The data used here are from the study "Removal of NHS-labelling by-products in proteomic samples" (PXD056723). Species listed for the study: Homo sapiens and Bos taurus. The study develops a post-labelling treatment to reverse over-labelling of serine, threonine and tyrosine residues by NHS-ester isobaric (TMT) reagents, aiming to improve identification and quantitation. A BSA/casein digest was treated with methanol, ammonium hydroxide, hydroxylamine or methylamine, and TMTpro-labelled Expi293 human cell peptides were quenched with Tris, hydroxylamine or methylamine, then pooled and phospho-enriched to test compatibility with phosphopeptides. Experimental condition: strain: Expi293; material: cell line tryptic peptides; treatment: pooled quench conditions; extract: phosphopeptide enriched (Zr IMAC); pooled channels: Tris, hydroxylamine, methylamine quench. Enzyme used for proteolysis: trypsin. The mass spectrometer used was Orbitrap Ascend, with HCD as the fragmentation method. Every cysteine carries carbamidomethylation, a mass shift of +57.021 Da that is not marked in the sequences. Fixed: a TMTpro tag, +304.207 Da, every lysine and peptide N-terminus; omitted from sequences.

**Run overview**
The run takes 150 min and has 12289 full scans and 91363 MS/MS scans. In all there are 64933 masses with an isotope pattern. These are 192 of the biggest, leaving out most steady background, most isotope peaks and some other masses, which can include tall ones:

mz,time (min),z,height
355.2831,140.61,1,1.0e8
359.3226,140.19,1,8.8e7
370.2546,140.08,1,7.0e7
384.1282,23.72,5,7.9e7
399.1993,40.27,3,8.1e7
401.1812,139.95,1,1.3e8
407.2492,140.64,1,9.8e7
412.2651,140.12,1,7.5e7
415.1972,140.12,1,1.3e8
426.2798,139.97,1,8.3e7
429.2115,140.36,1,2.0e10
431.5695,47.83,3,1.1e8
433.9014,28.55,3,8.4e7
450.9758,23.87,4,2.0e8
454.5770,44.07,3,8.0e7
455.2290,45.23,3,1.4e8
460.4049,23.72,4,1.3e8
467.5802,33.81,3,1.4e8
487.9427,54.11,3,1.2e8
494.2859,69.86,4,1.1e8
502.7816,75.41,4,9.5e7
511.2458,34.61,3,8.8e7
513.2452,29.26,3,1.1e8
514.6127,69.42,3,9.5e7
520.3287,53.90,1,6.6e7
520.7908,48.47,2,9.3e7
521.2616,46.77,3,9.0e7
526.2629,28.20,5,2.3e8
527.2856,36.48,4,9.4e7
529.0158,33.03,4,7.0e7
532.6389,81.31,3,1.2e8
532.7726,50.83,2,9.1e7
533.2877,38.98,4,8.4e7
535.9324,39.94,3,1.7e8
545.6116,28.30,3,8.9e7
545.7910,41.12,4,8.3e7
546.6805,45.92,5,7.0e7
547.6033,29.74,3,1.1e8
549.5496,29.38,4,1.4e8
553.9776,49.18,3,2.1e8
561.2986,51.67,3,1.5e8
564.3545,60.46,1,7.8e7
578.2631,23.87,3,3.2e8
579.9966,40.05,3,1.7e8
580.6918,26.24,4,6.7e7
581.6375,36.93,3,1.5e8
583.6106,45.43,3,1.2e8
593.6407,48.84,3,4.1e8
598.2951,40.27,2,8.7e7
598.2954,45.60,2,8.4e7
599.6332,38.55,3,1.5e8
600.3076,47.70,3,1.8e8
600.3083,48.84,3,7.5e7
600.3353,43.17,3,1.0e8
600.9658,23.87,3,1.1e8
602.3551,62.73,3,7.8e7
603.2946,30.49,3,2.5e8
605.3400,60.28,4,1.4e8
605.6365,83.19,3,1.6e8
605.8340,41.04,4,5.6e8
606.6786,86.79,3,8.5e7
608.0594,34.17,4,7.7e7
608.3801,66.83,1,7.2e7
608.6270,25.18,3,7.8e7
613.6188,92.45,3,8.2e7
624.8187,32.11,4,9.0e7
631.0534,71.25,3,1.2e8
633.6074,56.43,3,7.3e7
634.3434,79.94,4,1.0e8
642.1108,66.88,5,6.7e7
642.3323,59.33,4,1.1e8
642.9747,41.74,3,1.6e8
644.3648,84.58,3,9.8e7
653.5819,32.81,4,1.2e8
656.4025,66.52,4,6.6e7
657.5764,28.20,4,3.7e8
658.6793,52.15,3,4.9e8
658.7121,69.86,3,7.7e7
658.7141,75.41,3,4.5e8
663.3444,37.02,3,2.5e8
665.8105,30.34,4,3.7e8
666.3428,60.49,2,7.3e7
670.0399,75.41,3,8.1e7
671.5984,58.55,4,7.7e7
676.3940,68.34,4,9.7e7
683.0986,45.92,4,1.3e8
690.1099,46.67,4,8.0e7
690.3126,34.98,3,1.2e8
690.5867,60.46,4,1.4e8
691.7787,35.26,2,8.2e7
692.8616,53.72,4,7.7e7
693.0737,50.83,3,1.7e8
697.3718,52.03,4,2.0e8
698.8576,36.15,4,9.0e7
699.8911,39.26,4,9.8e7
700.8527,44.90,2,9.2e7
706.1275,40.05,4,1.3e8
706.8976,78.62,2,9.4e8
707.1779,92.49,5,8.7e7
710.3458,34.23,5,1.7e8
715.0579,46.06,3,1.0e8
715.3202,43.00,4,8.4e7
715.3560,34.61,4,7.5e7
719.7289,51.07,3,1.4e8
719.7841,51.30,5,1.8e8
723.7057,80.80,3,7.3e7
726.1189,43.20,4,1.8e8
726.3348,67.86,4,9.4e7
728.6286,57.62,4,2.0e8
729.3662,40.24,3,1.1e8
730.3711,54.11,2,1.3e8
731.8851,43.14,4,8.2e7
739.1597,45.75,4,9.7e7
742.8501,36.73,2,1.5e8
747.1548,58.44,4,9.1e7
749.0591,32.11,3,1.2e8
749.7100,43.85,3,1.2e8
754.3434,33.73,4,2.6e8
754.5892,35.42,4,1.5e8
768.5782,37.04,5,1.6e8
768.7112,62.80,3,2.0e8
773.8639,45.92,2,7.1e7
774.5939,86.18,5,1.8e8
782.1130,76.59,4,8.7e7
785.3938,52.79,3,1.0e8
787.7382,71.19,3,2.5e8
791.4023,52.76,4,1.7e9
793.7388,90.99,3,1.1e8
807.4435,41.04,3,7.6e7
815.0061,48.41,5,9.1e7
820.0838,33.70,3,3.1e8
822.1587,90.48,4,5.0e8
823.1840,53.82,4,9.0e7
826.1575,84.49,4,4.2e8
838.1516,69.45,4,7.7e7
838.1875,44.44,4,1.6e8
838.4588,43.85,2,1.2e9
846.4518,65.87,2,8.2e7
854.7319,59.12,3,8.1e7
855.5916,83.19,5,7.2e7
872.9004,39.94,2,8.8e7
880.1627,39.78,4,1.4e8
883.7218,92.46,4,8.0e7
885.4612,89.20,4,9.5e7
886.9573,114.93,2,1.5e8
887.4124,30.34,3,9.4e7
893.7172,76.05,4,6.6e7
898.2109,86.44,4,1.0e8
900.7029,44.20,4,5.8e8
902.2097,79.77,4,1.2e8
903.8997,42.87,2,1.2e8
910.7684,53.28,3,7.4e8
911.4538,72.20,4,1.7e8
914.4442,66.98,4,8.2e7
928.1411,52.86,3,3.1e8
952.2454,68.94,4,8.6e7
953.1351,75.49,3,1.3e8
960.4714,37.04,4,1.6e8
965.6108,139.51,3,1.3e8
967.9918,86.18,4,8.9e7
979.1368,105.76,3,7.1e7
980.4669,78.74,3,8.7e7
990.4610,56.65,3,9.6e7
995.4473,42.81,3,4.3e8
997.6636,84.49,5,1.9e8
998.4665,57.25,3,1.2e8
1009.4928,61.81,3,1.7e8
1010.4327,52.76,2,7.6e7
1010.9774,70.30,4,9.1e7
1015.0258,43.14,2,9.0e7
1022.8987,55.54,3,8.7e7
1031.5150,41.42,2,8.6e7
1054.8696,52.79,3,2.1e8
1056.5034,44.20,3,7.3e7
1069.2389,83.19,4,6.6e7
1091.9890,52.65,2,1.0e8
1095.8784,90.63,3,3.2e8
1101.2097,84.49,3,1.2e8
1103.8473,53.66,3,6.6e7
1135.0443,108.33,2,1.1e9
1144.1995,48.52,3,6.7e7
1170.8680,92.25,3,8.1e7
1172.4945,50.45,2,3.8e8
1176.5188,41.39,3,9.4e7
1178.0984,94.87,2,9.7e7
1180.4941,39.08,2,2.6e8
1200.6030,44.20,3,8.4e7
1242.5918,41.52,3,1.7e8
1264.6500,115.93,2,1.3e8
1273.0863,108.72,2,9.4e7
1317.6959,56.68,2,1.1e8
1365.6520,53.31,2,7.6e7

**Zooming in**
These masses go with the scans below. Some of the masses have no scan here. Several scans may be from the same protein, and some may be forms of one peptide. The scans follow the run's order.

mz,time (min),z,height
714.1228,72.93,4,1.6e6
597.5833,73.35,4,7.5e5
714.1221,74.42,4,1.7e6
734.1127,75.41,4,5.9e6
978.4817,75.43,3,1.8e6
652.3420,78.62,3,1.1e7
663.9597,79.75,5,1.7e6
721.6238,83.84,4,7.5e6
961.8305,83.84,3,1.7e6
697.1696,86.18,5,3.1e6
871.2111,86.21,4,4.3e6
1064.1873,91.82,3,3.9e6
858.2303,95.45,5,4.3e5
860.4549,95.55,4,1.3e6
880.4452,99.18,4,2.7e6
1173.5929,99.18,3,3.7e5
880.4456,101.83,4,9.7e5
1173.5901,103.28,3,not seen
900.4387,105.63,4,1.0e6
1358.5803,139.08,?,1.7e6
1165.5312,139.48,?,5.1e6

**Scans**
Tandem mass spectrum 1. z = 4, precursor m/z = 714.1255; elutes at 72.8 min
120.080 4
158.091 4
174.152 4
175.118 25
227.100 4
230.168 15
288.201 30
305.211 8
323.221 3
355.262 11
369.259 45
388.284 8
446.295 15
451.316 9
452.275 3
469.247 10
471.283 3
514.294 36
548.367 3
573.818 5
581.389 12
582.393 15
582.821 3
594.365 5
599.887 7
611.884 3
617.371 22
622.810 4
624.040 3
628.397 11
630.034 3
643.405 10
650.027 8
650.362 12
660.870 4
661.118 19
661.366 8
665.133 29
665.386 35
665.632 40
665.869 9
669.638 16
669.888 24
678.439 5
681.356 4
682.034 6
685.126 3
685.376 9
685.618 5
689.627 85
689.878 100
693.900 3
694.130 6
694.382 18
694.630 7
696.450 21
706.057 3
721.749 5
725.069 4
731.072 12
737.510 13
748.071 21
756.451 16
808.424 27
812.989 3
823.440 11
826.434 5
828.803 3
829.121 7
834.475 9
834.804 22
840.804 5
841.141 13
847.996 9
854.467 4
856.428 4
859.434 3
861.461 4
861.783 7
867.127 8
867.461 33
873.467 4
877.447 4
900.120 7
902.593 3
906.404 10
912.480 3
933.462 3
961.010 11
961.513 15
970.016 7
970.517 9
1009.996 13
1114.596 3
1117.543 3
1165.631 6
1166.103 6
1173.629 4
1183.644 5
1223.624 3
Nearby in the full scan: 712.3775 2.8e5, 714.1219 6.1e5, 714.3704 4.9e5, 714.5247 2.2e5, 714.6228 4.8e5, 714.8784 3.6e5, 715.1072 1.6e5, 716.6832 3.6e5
Likeliest peptide: KPGPPLSPEIRS[Phospho]PAGS[Phospho]PELR (98%)
Source protein: Chromosome alignment-maintaining phosphoprotein 1 (CHAMP1, Q96JM3)
Interpreted peaks:
mz,ion
689.878,prec-H3PO4++++ isotope
689.627,prec-H3PO4++++
369.259,b_1++
514.294,y_4
288.201,y_2
808.424,y_8-H3PO4
175.118,y_1
756.451,b_9++
446.295,b_3++
1009.996,y_19-H3PO4++
737.510,b_1
650.362,b_12+++ isotope
643.405,b_7++
906.404,y_8
305.211,cleaved tag
650.027,b_12+++
599.887,b_6++
594.365,b_11+++
158.091,y_1-NH3
725.069,b_15+++
622.810,y_11-H3PO4++
706.057,b_14+++
812.989,b_10++

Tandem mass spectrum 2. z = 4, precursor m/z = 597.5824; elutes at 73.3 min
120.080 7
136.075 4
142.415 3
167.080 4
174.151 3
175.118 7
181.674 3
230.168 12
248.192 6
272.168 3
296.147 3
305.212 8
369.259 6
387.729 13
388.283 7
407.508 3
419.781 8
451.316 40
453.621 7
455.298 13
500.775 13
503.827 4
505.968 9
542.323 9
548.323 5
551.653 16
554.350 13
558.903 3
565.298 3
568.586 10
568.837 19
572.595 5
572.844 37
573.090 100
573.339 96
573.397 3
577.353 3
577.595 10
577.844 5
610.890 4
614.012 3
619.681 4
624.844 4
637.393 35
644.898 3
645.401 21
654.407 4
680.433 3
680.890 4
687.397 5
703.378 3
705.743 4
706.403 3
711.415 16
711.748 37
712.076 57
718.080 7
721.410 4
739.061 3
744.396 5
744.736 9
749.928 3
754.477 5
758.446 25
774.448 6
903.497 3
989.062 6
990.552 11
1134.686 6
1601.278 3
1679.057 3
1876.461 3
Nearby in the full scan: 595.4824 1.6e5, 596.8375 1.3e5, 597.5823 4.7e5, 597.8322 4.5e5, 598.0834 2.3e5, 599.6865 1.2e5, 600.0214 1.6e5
Likeliest peptide: KTAPTLS[Phospho]PEHWK (99%)
Source protein: Chromosome alignment-maintaining phosphoprotein 1 (CHAMP1, Q96JM3)
Interpreted peaks:
mz,ion
573.090,prec-H3PO4++++
573.339,prec-H3PO4++++ isotope
451.316,y_1
637.393,y_2
758.446,b_9-H3PO4++
645.401,b_7-H3PO4++
455.298,b_3++
500.775,y_5++
554.350,b_5++
387.729,y_3++
305.212,cleaved tag
419.781,b_2++
369.259,b_1++
774.448,y_3
610.890,b_6++
503.827,b_4++
903.497,y_4

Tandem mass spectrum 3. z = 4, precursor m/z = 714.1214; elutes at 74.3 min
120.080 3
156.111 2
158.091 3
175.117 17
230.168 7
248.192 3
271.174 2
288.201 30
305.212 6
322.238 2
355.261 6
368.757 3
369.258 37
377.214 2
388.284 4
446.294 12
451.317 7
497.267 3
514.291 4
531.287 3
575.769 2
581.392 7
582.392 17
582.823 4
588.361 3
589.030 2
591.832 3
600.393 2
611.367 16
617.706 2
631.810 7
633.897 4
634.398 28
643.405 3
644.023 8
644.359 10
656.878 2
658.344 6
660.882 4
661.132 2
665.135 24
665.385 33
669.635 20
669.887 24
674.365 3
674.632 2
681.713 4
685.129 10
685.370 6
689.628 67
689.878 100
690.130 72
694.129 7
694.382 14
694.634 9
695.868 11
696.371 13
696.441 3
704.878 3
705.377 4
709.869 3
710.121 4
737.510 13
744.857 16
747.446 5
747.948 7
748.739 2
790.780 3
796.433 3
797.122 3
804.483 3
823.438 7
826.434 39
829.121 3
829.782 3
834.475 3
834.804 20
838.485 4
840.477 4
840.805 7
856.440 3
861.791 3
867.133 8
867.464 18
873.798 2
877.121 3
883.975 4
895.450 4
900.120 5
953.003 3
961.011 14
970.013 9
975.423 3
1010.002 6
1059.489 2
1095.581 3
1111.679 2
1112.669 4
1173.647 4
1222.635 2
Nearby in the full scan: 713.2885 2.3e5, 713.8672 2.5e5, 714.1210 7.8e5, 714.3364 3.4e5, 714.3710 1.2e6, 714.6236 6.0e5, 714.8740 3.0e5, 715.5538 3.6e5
The same precursor as scan 1. A modification may sit on another residue here, which would move the fragments between the two sites. Recurring here: scan 1's b_1, b_1++, b_3++, y_1, y_2 and y_4.
Likeliest peptide: KPGPPLS[Phospho]PEIRS[Phospho]PAGSPELR (99%)
Source protein: Chromosome alignment-maintaining phosphoprotein 1 (CHAMP1, Q96JM3)
Interpreted peaks:
mz,ion
689.878,prec-H3PO4++++ isotope
690.130,prec-H3PO4++++ 2nd isotope
689.628,prec-H3PO4++++
826.434,y_8
369.258,b_1++
288.201,y_2
634.398,b_7-H3PO4++
175.117,y_1
744.857,y_13++
737.510,b_1
696.371,y_13-H3PO4++ isotope
446.294,b_3++
695.868,y_13-H3PO4++
747.948,b_9-H3PO4++ isotope
631.810,y_11++
305.212,cleaved tag
658.344,y_6
1010.002,y_19-H3PO4++
747.446,b_9-H3PO4++
710.121,prec-NH3++++ isotope
582.823,y_11-H3PO4++
895.450,y_9-H3PO4
514.291,y_4
497.267,y_4-NH3
709.869,prec-NH3++++
975.423,y_9-H2O
158.091,y_1-NH3
796.433,b_9++
271.174,y_2-NH3

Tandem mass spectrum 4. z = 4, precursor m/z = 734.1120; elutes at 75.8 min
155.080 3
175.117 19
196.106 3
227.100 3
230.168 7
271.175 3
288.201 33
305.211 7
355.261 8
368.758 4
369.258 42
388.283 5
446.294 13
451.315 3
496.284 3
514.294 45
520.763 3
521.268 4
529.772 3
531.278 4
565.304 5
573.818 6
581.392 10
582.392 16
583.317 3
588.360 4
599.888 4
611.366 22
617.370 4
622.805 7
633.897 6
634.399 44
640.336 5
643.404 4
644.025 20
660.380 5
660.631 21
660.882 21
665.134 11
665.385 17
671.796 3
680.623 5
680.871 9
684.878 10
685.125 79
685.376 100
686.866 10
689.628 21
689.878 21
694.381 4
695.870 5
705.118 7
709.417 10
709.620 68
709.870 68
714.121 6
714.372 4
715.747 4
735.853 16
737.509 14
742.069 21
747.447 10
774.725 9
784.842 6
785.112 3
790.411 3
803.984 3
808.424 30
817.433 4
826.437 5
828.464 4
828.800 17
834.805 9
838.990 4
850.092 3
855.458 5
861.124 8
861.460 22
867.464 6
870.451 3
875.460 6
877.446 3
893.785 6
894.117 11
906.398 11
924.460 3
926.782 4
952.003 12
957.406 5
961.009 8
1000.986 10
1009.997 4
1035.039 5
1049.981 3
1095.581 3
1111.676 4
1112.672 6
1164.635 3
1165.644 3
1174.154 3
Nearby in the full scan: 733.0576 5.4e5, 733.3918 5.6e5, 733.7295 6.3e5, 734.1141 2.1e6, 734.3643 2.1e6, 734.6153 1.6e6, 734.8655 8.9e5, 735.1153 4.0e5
Against scan 1, this peptide measures about 79.95 Da heavier. The peaks in common include that scan's b_1, b_1++, b_3++, b_6++, y_1, y_2, y_4 and y_8.
Likeliest peptide: KPGPPLS[Phospho]PEIRS[Phospho]PAGS[Phospho]PELR (98%)
Source protein: Chromosome alignment-maintaining phosphoprotein 1 (CHAMP1, Q96JM3)
Interpreted peaks:
mz,ion
709.870,prec-H3PO4++++ isotope
709.620,prec-H3PO4++++
514.294,y_4
634.399,b_7-H3PO4++
369.258,b_1++
288.201,y_2
808.424,y_8-H3PO4
175.117,y_1
735.853,y_13-H3PO4++
737.509,b_1
446.294,b_3++
906.398,y_8
747.447,b_9-H3PO4++
305.211,cleaved tag
622.805,y_11-H3PO4++
784.842,y_13++
640.336,y_6-H3PO4
599.888,b_6++
583.317,y_5-H3PO4
496.284,y_4-H2O
803.984,b_10-H3PO4++
671.796,y_11++
271.175,y_2-NH3
1049.981,y_19-H3PO4++

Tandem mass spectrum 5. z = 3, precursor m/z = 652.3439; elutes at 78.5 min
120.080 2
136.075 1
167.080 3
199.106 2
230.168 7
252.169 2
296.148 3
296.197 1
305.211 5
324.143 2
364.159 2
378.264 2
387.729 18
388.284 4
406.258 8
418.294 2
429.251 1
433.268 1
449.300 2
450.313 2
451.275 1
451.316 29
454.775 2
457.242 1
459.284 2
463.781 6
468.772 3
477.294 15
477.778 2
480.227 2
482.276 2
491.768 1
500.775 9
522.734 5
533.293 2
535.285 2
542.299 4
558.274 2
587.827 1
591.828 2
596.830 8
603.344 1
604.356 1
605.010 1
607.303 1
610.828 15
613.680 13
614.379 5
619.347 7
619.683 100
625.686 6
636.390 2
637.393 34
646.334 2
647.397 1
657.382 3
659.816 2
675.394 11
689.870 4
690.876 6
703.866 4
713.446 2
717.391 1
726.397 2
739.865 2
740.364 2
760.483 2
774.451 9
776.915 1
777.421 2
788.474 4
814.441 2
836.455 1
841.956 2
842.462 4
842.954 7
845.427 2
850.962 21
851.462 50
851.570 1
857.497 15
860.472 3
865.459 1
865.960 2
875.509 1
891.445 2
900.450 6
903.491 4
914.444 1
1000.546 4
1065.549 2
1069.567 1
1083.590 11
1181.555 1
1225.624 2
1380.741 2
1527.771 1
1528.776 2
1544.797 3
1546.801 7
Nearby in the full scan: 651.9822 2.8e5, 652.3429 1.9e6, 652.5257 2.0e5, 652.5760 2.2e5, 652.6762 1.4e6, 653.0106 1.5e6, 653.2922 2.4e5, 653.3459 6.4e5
Relative to scan 2, this peptide measures about 432.29 Da lighter. Recurring here: that scan's y_1, y_2, y_3, y_3++, y_4 and y_5++.
Likeliest peptide: TAPTLS[Phospho]PEHWK (99%)
Source protein: Chromosome alignment-maintaining phosphoprotein 1 (CHAMP1, Q96JM3)
Interpreted peaks:
mz,ion
619.683,prec-H3PO4+++
637.393,y_2
451.316,y_1
387.729,y_3++
477.294,b_2
610.828,b_9-H3PO4++
857.497,b_6-H3PO4
1083.590,b_8-H3PO4
675.394,b_4
774.451,y_3
500.775,y_5++
406.258,b_1
690.876,y_9-H3PO4++
305.211,cleaved tag
703.866,b_10-H3PO4++
788.474,b_5
1000.546,y_5
903.491,y_4
657.382,b_4-H2O
296.148,internal HW-CO
459.284,b_2-H2O
726.397,y_10-H3PO4++
659.816,b_9++
324.143,internal HW
591.828,y_7-H3PO4++
535.285,y_6-H3PO4++
1380.741,y_9-H3PO4
364.159,internal PEH
740.364,y_9++ isotope
199.106,internal PT
760.483,a_5
378.264,a_1
739.865,y_9++
449.300,a_2
646.334,prec-H2O+++
647.397,a_4
1069.567,y_6-H3PO4
491.768,y_5-H2O++

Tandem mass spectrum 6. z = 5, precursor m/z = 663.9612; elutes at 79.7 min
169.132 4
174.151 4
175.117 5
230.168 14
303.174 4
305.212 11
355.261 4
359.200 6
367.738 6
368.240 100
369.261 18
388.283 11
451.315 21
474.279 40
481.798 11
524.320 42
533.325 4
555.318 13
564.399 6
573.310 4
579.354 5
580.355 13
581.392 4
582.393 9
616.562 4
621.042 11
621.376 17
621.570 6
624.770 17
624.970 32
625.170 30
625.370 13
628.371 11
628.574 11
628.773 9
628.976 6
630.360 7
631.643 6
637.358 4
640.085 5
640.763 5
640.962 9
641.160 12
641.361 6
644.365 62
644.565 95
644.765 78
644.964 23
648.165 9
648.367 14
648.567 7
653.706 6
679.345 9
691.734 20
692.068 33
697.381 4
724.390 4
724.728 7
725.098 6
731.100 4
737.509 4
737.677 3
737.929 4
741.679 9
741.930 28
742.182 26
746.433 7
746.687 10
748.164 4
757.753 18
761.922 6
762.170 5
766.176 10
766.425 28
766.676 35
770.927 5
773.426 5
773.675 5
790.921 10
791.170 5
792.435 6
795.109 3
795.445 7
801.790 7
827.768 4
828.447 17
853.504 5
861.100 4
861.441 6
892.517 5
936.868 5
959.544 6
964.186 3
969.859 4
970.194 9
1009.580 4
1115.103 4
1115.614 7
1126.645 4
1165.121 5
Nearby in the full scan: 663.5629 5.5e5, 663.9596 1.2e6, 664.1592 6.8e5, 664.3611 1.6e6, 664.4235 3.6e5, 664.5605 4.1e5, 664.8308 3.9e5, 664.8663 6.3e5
Likeliest peptide: KPSGS[Phospho]PDLWKLS[Phospho]PDQRK (80%) or KPS[Phospho]GSPDLWKLS[Phospho]PDQRK (10%)
These differ only in where the modification sits.
Source protein: Chromosome alignment-maintaining phosphoprotein 1 (CHAMP1, Q96JM3)
Interpreted peaks, assuming the first:
mz,ion
368.240,y_3++
644.565,prec-H3PO4^5 isotope
644.765,prec-H3PO4^5 2nd isotope
644.365,prec-H3PO4^5
524.320,b_5-H3PO4++
474.279,y_5++
644.964,prec-H3PO4^5 3rd isotope
451.315,y_1
369.261,b_1++
305.212,cleaved tag
679.345,b_7++
724.728,y_12+++ isotope
630.360,b_7-H3PO4++
861.441,b_14+++ isotope
653.706,y_10+++
737.509,b_1
724.390,y_12+++
573.310,b_5++
861.100,b_14+++

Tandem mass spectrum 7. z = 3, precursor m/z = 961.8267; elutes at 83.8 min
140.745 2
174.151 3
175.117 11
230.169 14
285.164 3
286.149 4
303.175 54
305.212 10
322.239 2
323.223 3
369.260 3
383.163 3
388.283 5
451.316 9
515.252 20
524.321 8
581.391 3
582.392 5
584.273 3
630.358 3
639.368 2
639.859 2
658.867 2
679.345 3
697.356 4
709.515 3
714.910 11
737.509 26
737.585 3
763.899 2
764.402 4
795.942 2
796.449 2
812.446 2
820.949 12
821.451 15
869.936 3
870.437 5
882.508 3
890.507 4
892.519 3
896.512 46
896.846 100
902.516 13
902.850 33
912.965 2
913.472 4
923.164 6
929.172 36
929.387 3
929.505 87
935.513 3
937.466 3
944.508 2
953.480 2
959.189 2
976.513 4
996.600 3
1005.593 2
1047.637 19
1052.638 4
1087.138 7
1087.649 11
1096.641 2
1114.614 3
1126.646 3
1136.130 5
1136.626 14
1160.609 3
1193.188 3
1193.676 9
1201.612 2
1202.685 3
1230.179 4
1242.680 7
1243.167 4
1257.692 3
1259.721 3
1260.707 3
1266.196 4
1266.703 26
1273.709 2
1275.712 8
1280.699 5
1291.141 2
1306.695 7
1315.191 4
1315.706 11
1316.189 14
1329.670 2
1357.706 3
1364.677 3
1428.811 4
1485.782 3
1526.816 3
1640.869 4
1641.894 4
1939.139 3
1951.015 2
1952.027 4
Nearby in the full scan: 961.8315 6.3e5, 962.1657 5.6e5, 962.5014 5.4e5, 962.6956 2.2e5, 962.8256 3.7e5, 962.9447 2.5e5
Likeliest peptide: KPSGS[Phospho]PDLWKLS[Phospho]PDQR (90%) or KPS[Phospho]GSPDLWKLS[Phospho]PDQR (10%)
These differ only in where the modification sits.
Source protein: Chromosome alignment-maintaining phosphoprotein 1 (CHAMP1, Q96JM3)
Interpreted peaks, assuming the first:
mz,ion
929.505,prec-H3PO4+++ isotope
303.175,y_2
929.172,prec-H3PO4+++
737.509,b_1
515.252,y_4
1047.637,b_5-H3PO4
821.451,y_11-H3PO4++ isotope
1136.626,b_12-H3PO4++ isotope
820.949,y_11-H3PO4++
714.910,y_9-H3PO4++
175.117,y_1
305.212,cleaved tag
524.321,b_5-H3PO4++
1242.680,b_6
1136.130,b_12-H3PO4++
870.437,y_11++ isotope
697.356,y_6-H3PO4
286.149,y_2-NH3
1052.638,b_11-H3PO4++
764.402,y_9++ isotope
1640.869,y_11-H3PO4
1428.811,y_9-H3PO4
1259.721,b_7-H3PO4
369.260,b_1++
709.515,a_1
1357.706,b_7
869.936,y_11++
285.164,y_2-H2O
679.345,b_7++
630.358,b_7-H3PO4++
584.273,y_5-H3PO4
1526.816,y_9
763.899,y_9++
1291.141,b_14++

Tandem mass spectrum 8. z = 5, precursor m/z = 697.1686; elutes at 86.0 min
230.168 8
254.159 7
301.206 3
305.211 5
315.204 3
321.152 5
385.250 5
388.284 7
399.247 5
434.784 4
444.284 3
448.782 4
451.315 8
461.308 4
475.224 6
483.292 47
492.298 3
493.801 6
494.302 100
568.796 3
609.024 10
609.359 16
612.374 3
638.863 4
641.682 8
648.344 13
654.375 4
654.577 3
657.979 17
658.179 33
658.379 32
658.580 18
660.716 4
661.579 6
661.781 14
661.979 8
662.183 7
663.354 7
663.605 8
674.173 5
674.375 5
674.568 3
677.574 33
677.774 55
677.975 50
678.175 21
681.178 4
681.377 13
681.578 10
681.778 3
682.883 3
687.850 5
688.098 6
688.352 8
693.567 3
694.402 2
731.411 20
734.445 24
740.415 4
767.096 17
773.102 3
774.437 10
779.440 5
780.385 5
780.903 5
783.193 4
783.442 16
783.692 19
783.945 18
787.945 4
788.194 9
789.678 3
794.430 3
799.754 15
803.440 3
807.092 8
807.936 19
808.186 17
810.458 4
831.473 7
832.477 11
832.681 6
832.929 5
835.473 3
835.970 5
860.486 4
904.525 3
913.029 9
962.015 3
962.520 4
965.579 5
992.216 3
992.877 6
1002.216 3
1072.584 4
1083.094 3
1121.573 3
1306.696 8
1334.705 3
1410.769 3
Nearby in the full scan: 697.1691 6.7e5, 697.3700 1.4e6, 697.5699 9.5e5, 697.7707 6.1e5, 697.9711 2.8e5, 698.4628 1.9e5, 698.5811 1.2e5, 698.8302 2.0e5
Likeliest peptide: RPAPAVS[Phospho]PGSWKPGPPGS[Phospho]PRPWK (95%)
Source protein: Chromosome alignment-maintaining phosphoprotein 1 (CHAMP1, Q96JM3)
Interpreted peaks:
mz,ion
494.302,y_5++
677.774,prec-H3PO4^5 isotope
677.975,prec-H3PO4^5 2nd isotope
483.292,b_7-H3PO4++
677.574,prec-H3PO4^5
734.445,y_3
678.175,prec-H3PO4^5 3rd isotope
731.411,y_11-H3PO4++
913.029,b_12-H3PO4++
807.092,y_16+++
451.315,y_1
641.682,b_12+++
305.211,cleaved tag
965.579,b_7-H3PO4
399.247,b_5++
448.782,b_6++
654.375,y_9-H3PO4++
461.308,b_1
860.486,internal PGSWK
962.520,b_12++ isotope
682.883,y_10-H3PO4++
962.015,b_12++
612.374,b_3-NH3
693.567,prec-H2O^5
315.204,b_3++
568.796,y_6-H2O++

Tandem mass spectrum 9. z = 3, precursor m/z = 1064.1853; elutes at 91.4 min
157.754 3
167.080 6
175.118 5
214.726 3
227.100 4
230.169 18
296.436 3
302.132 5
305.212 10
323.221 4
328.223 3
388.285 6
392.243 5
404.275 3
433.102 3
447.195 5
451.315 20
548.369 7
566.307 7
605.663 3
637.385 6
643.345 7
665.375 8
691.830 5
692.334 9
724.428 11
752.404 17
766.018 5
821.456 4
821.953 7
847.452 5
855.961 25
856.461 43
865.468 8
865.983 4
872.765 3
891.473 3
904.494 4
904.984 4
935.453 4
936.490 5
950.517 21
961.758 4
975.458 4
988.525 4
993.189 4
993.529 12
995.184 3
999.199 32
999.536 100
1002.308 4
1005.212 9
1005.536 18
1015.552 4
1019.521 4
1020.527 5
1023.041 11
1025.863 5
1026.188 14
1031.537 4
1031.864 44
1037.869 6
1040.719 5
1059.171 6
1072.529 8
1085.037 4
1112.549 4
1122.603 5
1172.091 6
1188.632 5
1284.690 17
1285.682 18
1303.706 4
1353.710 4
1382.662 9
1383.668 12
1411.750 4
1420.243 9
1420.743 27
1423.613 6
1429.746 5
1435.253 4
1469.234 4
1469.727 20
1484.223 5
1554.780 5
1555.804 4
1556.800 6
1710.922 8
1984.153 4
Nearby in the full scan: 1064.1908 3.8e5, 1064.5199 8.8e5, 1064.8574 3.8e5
Likeliest peptide: SSSVSPSSWKS[Phospho]PPAS[Phospho]PESWK (95%)
Source protein: Chromosome alignment-maintaining phosphoprotein 1 (CHAMP1, Q96JM3)
Interpreted peaks:
mz,ion
856.461,b_11-H3PO4++ isotope
855.961,b_11-H3PO4++
950.517,y_5
451.315,y_1
1284.690,y_9-H3PO4
752.404,b_5
1383.668,y_9 isotope
724.428,y_3
305.212,cleaved tag
1382.662,y_9
692.334,y_9++ isotope
1710.922,b_11-H3PO4
665.375,b_4
566.307,b_3
821.953,b_10++ isotope
637.385,y_2
691.830,y_9++
392.243,b_1
936.490,b_7
1031.537,prec-H3PO4+++
821.456,b_10++
988.525,b_14-H3PO4++
904.494,b_12-H3PO4++

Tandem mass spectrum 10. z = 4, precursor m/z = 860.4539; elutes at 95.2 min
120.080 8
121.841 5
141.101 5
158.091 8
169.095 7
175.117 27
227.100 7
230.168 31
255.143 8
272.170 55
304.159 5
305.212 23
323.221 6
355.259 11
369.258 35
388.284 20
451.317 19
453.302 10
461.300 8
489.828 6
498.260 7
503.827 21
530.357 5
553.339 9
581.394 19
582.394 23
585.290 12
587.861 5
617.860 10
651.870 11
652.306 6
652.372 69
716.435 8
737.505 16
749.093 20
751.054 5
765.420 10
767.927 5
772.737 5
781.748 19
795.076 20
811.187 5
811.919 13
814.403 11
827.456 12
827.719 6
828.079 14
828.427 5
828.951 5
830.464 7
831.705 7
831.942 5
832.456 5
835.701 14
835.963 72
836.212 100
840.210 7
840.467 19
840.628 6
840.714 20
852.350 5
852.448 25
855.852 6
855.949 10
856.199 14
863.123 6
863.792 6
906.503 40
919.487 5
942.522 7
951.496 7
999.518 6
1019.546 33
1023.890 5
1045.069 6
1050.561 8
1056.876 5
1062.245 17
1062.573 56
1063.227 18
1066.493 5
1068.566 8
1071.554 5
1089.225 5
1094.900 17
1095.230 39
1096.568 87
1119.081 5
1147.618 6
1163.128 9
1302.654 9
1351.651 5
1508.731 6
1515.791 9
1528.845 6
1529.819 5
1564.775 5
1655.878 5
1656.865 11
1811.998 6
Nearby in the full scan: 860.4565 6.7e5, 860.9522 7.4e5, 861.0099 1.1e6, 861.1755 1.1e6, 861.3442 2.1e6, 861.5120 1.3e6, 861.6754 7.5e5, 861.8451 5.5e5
Likeliest peptide: KPSPSES[Phospho]PEPWKPFPAVSPEPR (98%)
Source protein: Chromosome alignment-maintaining phosphoprotein 1 (CHAMP1, Q96JM3)
Interpreted peaks:
mz,ion
836.212,prec-H3PO4++++ isotope
1096.568,y_10
835.963,prec-H3PO4++++
652.372,b_7-H3PO4++
272.170,y_2
906.503,y_13++
369.258,b_1++
1019.546,y_15++
175.117,y_1
852.448,y_8
305.212,cleaved tag
781.748,b_12+++
737.505,b_1
856.199,prec-NH3++++
585.290,y_5
814.403,b_9++
855.949,prec-H2O++++
617.860,b_6++
765.420,b_9-H3PO4++
1302.654,y_21-H3PO4++
553.339,b_5++
255.143,y_2-NH3
716.435,internal PWK
461.300,b_3++
158.091,y_1-NH3
120.080,imm. F
227.100,internal PE
942.522,internal PEPWK
498.260,y_4
169.095,internal PA
999.518,y_9
1811.998,y_13
863.123,b_14+++
141.101,internal PA-CO
1351.651,y_21++
530.357,internal KP
1529.819,b_9-H3PO4

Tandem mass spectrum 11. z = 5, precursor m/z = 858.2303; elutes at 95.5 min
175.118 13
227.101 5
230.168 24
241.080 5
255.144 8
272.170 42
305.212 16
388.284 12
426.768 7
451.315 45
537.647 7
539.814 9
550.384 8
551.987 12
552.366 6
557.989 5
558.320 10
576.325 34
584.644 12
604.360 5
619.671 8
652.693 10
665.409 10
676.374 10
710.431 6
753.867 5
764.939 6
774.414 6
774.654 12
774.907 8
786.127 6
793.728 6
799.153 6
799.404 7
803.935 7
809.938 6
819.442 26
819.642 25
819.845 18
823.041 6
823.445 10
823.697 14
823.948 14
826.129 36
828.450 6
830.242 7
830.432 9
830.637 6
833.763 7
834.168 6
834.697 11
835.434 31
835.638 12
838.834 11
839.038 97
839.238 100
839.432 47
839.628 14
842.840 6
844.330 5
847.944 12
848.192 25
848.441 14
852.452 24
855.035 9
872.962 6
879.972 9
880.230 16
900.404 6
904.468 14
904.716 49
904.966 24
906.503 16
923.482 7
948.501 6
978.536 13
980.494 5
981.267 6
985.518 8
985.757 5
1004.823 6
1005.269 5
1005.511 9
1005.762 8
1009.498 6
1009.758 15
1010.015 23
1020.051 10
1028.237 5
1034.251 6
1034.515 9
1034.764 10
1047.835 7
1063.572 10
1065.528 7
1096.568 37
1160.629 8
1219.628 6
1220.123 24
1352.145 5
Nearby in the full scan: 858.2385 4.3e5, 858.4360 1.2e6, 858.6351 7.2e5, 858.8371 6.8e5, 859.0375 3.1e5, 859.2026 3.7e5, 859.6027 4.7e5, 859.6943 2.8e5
Compared with scan 10, the neutral mass is about 848.33 Da heavier. Recurring here: that scan's y_1, y_2, y_8, y_10 and y_13++.
Likeliest peptide: TTS[Phospho]PEPRKPS[Phospho]PSESPEPWKPFPAVSPEPR (65%) or TT[Phospho]SPEPRKPS[Phospho]PSESPEPWKPFPAVSPEPR (10%) or TTS[Phospho]PEPRKPSPSES[Phospho]PEPWKPFPAVSPEPR (5%)
These differ only in where the modification sits.
Source protein: Chromosome alignment-maintaining phosphoprotein 1 (CHAMP1, Q96JM3), if the peptide is right
Interpreted peaks, assuming the first:
mz,ion
272.170,y_2
1096.568,y_10
576.325,b_3-H3PO4
852.452,y_8
305.212,cleaved tag
906.503,y_13++
175.118,y_1
255.144,y_2-NH3
1219.628,y_19++
764.939,y_11++
900.404,b_5

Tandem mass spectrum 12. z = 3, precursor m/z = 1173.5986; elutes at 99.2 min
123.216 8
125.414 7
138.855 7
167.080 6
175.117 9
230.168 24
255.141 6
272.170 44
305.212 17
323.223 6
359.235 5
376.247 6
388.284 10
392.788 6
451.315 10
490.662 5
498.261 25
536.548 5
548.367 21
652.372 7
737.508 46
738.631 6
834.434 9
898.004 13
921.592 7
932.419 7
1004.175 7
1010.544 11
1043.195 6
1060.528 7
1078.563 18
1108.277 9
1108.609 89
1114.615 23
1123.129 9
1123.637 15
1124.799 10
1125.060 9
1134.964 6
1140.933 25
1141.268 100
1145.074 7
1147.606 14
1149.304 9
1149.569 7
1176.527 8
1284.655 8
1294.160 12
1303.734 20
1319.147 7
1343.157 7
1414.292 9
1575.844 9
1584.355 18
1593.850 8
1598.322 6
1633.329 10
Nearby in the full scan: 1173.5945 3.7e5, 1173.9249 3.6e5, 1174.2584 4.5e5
Relative to scan 10, the neutral mass is about 79.99 Da heavier. Shared peaks include that scan's b_1, y_1, y_2 and y_4. Shifted by that mass: that scan's y_8 to 932.419.
Likeliest peptide: KPSPSES[Phospho]PEPWKPFPAVS[Phospho]PEPR (75%) or KPSPS[Phospho]ESPEPWKPFPAVS[Phospho]PEPR (15%)
These differ only in where the modification sits.
Source protein: Chromosome alignment-maintaining phosphoprotein 1 (CHAMP1, Q96JM3)
Interpreted peaks, assuming the first:
mz,ion
737.508,b_1
272.170,y_2
498.261,y_4
1140.933,prec-H3PO4+++
1303.734,b_7-H3PO4
1078.563,y_10-H3PO4
305.212,cleaved tag
1123.637,b_12-H3PO4++ isotope
1010.544,y_15-H3PO4++
834.434,y_8-H3PO4
1123.129,b_12-H3PO4++
175.117,y_1
1176.527,y_10
921.592,b_3
932.419,y_8
652.372,b_7-H3PO4++
255.141,y_2-NH3

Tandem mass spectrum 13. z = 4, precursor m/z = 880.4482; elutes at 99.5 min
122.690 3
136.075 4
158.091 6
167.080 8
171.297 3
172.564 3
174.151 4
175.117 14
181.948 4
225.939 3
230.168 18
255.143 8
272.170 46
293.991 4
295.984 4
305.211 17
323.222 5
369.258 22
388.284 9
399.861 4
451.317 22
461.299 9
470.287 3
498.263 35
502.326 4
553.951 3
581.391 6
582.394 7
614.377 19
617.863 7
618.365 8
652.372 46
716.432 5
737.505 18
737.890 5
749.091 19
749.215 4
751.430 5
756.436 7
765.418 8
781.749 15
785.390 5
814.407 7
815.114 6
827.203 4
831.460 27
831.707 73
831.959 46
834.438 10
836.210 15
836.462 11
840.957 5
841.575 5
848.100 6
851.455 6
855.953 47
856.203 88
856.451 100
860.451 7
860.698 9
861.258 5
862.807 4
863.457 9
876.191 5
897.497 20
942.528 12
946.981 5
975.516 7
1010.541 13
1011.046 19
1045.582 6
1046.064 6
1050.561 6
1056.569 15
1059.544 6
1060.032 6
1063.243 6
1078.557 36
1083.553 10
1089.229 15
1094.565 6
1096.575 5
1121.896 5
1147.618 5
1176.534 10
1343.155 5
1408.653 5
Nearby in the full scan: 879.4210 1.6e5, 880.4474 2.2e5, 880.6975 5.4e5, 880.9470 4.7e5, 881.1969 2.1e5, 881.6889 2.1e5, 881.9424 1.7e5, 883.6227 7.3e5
Against scan 10, this peptide measures about 79.98 Da heavier. Recurring here: scan 10's b_1++, b_3++, b_6++, b_9++, b_12+++, y_1, y_2 and y_4. Moved by the same mass: scan 10's y_10 to 1176.534.
Likeliest peptide: KPSPSES[Phospho]PEPWKPFPAVS[Phospho]PEPR (85%)
Source protein: Chromosome alignment-maintaining phosphoprotein 1 (CHAMP1, Q96JM3)
Interpreted peaks:
mz,ion
856.451,prec-H3PO4++++ 2nd isotope
856.203,prec-H3PO4++++ isotope
855.953,prec-H3PO4++++
652.372,b_7-H3PO4++
272.170,y_2
1078.557,y_10-H3PO4
498.263,y_4
369.258,b_1++
897.497,y_13-H3PO4++
1011.046,y_15-H3PO4++ isotope
737.505,b_1
305.211,cleaved tag
781.749,b_12+++
175.117,y_1
1010.541,y_15-H3PO4++
942.528,internal PEPWK
1176.534,y_10
834.438,y_8-H3PO4
461.299,b_3++
765.418,b_9-H3PO4++
255.143,y_2-NH3
618.365,b_6++ isotope
814.407,b_9++
617.863,b_6++
158.091,y_1-NH3
876.191,prec-NH3++++
716.432,internal PWK

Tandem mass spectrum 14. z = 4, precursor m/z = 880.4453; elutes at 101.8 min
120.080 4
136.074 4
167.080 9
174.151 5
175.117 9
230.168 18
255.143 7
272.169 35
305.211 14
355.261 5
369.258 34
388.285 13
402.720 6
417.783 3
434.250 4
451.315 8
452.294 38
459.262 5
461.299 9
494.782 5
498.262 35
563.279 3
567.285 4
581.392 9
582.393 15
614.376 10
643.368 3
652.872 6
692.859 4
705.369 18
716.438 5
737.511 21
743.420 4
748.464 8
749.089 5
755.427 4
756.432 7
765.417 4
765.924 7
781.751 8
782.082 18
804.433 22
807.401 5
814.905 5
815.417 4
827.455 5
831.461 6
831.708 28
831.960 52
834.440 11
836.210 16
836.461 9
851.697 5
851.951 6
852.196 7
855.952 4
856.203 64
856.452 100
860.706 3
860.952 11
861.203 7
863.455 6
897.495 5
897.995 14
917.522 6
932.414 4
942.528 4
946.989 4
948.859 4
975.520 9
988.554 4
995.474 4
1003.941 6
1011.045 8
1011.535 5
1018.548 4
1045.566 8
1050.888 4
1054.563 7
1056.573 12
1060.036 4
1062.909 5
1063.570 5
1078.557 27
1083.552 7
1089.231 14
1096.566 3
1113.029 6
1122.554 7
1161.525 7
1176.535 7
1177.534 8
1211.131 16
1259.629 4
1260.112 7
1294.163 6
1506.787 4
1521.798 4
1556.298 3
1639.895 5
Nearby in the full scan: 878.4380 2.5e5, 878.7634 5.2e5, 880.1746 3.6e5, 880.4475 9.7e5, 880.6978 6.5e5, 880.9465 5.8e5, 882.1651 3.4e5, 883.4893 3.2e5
The same precursor as scan 13, but 2 min later. A modification may sit on another residue here, which would move the fragments between the two sites. Shared peaks include that scan's b_1, b_1++, b_12+++, y_1, y_2, y_4 and y_10.
Likeliest peptide: KPS[Phospho]PSESPEPWKPFPAVS[Phospho]PEPR (55%) or KPSPSES[Phospho]PEPWKPFPAVS[Phospho]PEPR (25%) or KPSPS[Phospho]ESPEPWKPFPAVS[Phospho]PEPR (5%)
These differ only in where the modification sits.
Source protein: Chromosome alignment-maintaining phosphoprotein 1 (CHAMP1, Q96JM3)
Interpreted peaks, assuming the first:
mz,ion
452.294,b_3-H3PO4++
272.169,y_2
498.262,y_4
369.258,b_1++
1078.557,y_10-H3PO4
737.511,b_1
782.082,b_12+++ isotope
305.211,cleaved tag
834.440,y_8-H3PO4
175.117,y_1
781.751,b_12+++
1177.534,y_10 isotope
765.924,b_9-H3PO4++ isotope
1176.535,y_10
255.143,y_2-NH3
716.438,internal PWK
897.495,y_13-H3PO4++
765.417,b_9-H3PO4++
120.080,imm. F
567.285,y_5-H3PO4
855.952,prec-H3PO4++++
932.414,y_8
942.528,internal PEPWK
417.783,b_2++

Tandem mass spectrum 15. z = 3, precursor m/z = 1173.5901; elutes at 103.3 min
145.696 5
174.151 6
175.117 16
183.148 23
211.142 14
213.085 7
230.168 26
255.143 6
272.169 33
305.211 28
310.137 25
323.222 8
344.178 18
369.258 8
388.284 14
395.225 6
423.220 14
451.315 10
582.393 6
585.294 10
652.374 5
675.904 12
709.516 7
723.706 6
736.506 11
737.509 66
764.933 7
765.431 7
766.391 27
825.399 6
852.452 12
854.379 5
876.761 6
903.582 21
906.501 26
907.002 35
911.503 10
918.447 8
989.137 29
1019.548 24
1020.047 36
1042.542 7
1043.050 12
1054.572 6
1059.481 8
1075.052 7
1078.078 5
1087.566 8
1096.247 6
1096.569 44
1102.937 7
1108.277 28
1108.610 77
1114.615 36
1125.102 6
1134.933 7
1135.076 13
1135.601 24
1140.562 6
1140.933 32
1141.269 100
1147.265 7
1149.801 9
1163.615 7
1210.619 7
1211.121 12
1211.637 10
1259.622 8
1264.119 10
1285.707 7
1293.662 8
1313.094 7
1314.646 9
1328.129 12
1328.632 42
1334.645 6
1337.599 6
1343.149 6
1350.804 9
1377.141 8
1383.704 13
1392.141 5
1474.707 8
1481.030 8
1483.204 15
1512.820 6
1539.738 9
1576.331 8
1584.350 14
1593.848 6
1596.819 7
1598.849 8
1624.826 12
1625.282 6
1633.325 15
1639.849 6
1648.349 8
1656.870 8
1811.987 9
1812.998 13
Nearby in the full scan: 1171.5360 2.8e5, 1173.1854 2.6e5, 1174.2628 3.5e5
Same neutral mass as scan 13, in a different charge state, but 4 min later. A modification may sit on another residue here, which would move the fragments between the two sites. Shared peaks include that scan's b_1, b_1++, y_1 and y_2.
Likeliest peptide: KPS[Phospho]PSES[Phospho]PEPWKPFPAVSPEPR (75%) or KPS[Phospho]PS[Phospho]ESPEPWKPFPAVSPEPR (20%)
These differ only in where the modification sits.
Source protein: Chromosome alignment-maintaining phosphoprotein 1 (CHAMP1, Q96JM3)
Interpreted peaks, assuming the first:
mz,ion
1141.269,prec-H3PO4+++ isotope
737.509,b_1
1096.569,y_10
1020.047,y_15++ isotope
907.002,y_13++ isotope
272.169,y_2
1140.933,prec-H3PO4+++
305.211,cleaved tag
906.501,y_13++
1019.548,y_15++
903.582,b_3-H3PO4
175.117,y_1
1812.998,y_13 isotope
1383.704,b_7-H3PO4
1211.121,y_19-H3PO4++ isotope
852.452,y_8
1211.637,b_13-H3PO4++
585.294,y_5
1811.987,y_13
369.258,b_1++
765.431,y_11++ isotope
1210.619,y_19-H3PO4++
709.516,a_1
764.933,y_11++
255.143,y_2-NH3

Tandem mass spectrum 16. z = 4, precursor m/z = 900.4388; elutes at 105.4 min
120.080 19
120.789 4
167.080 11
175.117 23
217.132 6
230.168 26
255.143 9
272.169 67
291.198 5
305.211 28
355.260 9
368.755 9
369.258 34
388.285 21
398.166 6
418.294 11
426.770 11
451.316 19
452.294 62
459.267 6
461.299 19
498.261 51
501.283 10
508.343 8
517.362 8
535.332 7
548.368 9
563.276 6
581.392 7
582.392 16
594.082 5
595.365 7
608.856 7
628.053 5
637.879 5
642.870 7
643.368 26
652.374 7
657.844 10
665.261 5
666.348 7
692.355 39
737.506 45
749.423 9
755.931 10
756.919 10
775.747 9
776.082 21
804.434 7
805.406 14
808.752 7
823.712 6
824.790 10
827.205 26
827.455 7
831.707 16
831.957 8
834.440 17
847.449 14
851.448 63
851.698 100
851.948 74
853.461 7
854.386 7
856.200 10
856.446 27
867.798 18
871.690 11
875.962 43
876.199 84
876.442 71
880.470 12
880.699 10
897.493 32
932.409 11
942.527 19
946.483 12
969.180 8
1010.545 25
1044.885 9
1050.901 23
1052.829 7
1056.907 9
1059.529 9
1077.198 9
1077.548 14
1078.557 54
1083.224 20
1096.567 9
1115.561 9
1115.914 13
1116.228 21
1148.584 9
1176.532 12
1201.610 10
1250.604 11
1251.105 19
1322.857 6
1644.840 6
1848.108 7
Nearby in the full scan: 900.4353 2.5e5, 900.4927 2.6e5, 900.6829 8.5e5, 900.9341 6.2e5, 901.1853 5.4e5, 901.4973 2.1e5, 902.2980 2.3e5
Relative to scan 13, this peptide measures about 79.96 Da heavier. Shared peaks include that scan's b_1, b_1++, y_1, y_2, y_4 and y_10. Shifted by that mass, divided by the ion's charge: that scan's b_3++ to 501.283, b_6++ to 657.844, b_9++ to 854.386.
Likeliest peptide: KPS[Phospho]PSES[Phospho]PEPWKPFPAVS[Phospho]PEPR (98%)
Source protein: Chromosome alignment-maintaining phosphoprotein 1 (CHAMP1, Q96JM3)
Interpreted peaks:
mz,ion
272.169,y_2
452.294,b_3-H3PO4++
1078.557,y_10-H3PO4
498.261,y_4
737.506,b_1
692.355,b_7-H3PO4++
369.258,b_1++
897.493,y_13-H3PO4++
305.211,cleaved tag
1010.545,y_15-H3PO4++
175.117,y_1
120.080,imm. F
1251.105,y_19-H3PO4++ isotope
942.527,internal PEPWK
834.440,y_8-H3PO4
805.406,b_9-H3PO4++
1176.532,y_10
946.483,y_13++
932.409,y_8
1250.604,y_19-H3PO4++
657.844,b_6++
755.931,y_11-H3PO4++
501.283,b_3++
255.143,y_2-NH3
1059.529,y_15++
666.348,y_6-H3PO4
608.856,b_6-H3PO4++
854.386,b_9++
665.261,y_5

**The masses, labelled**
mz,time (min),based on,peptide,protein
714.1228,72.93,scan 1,KPGPPLSPEIRS[Phospho]PAGS[Phospho]PELR,CHAMP1
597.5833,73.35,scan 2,KTAPTLS[Phospho]PEHWK,CHAMP1
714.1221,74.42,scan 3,KPGPPLS[Phospho]PEIRS[Phospho]PAGSPELR,CHAMP1
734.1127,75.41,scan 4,KPGPPLS[Phospho]PEIRS[Phospho]PAGS[Phospho]PELR,CHAMP1
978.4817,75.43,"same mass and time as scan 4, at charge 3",KPGPPLS[Phospho]PEIRS[Phospho]PAGS[Phospho]PELR,CHAMP1
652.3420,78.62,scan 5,TAPTLS[Phospho]PEHWK,CHAMP1
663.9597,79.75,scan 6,KPSGS[Phospho]PDLWKLS[Phospho]PDQRK (site uncertain),CHAMP1
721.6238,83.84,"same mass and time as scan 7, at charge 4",KPSGS[Phospho]PDLWKLS[Phospho]PDQR (site uncertain),CHAMP1
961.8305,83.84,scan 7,KPSGS[Phospho]PDLWKLS[Phospho]PDQR (site uncertain),CHAMP1
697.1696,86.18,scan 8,RPAPAVS[Phospho]PGSWKPGPPGS[Phospho]PRPWK,CHAMP1
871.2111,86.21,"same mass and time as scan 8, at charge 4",RPAPAVS[Phospho]PGSWKPGPPGS[Phospho]PRPWK,CHAMP1
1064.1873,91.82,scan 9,SSSVSPSSWKS[Phospho]PPAS[Phospho]PESWK,CHAMP1
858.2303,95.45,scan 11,TTS[Phospho]PEPRKPS[Phospho]PSESPEPWKPFPAVSPEPR (uncertain),"CHAMP1, if the peptide is right"
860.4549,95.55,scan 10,KPSPSES[Phospho]PEPWKPFPAVSPEPR,CHAMP1
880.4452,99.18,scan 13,KPSPSES[Phospho]PEPWKPFPAVS[Phospho]PEPR,CHAMP1
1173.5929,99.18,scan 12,KPSPSES[Phospho]PEPWKPFPAVS[Phospho]PEPR (site uncertain),CHAMP1
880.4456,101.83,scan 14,KPS[Phospho]PSESPEPWKPFPAVS[Phospho]PEPR (site uncertain),CHAMP1
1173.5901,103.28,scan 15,KPS[Phospho]PSES[Phospho]PEPWKPFPAVSPEPR (site uncertain),CHAMP1
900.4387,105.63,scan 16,KPS[Phospho]PSES[Phospho]PEPWKPFPAVS[Phospho]PEPR,CHAMP1
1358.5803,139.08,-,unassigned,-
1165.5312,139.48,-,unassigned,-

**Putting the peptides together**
- Scans 1, 2, 3, 4, 5, 6, 7, 8, 9, 10, 12, 13, 14, 15 and 16: 8 peptides of Chromosome alignment-maintaining phosphoprotein 1 (CHAMP1, Q96JM3). These scans cover residues 280-324, 372-391, 399-410 and 421-457 of its 812 residues. Scan 11 may belong here too.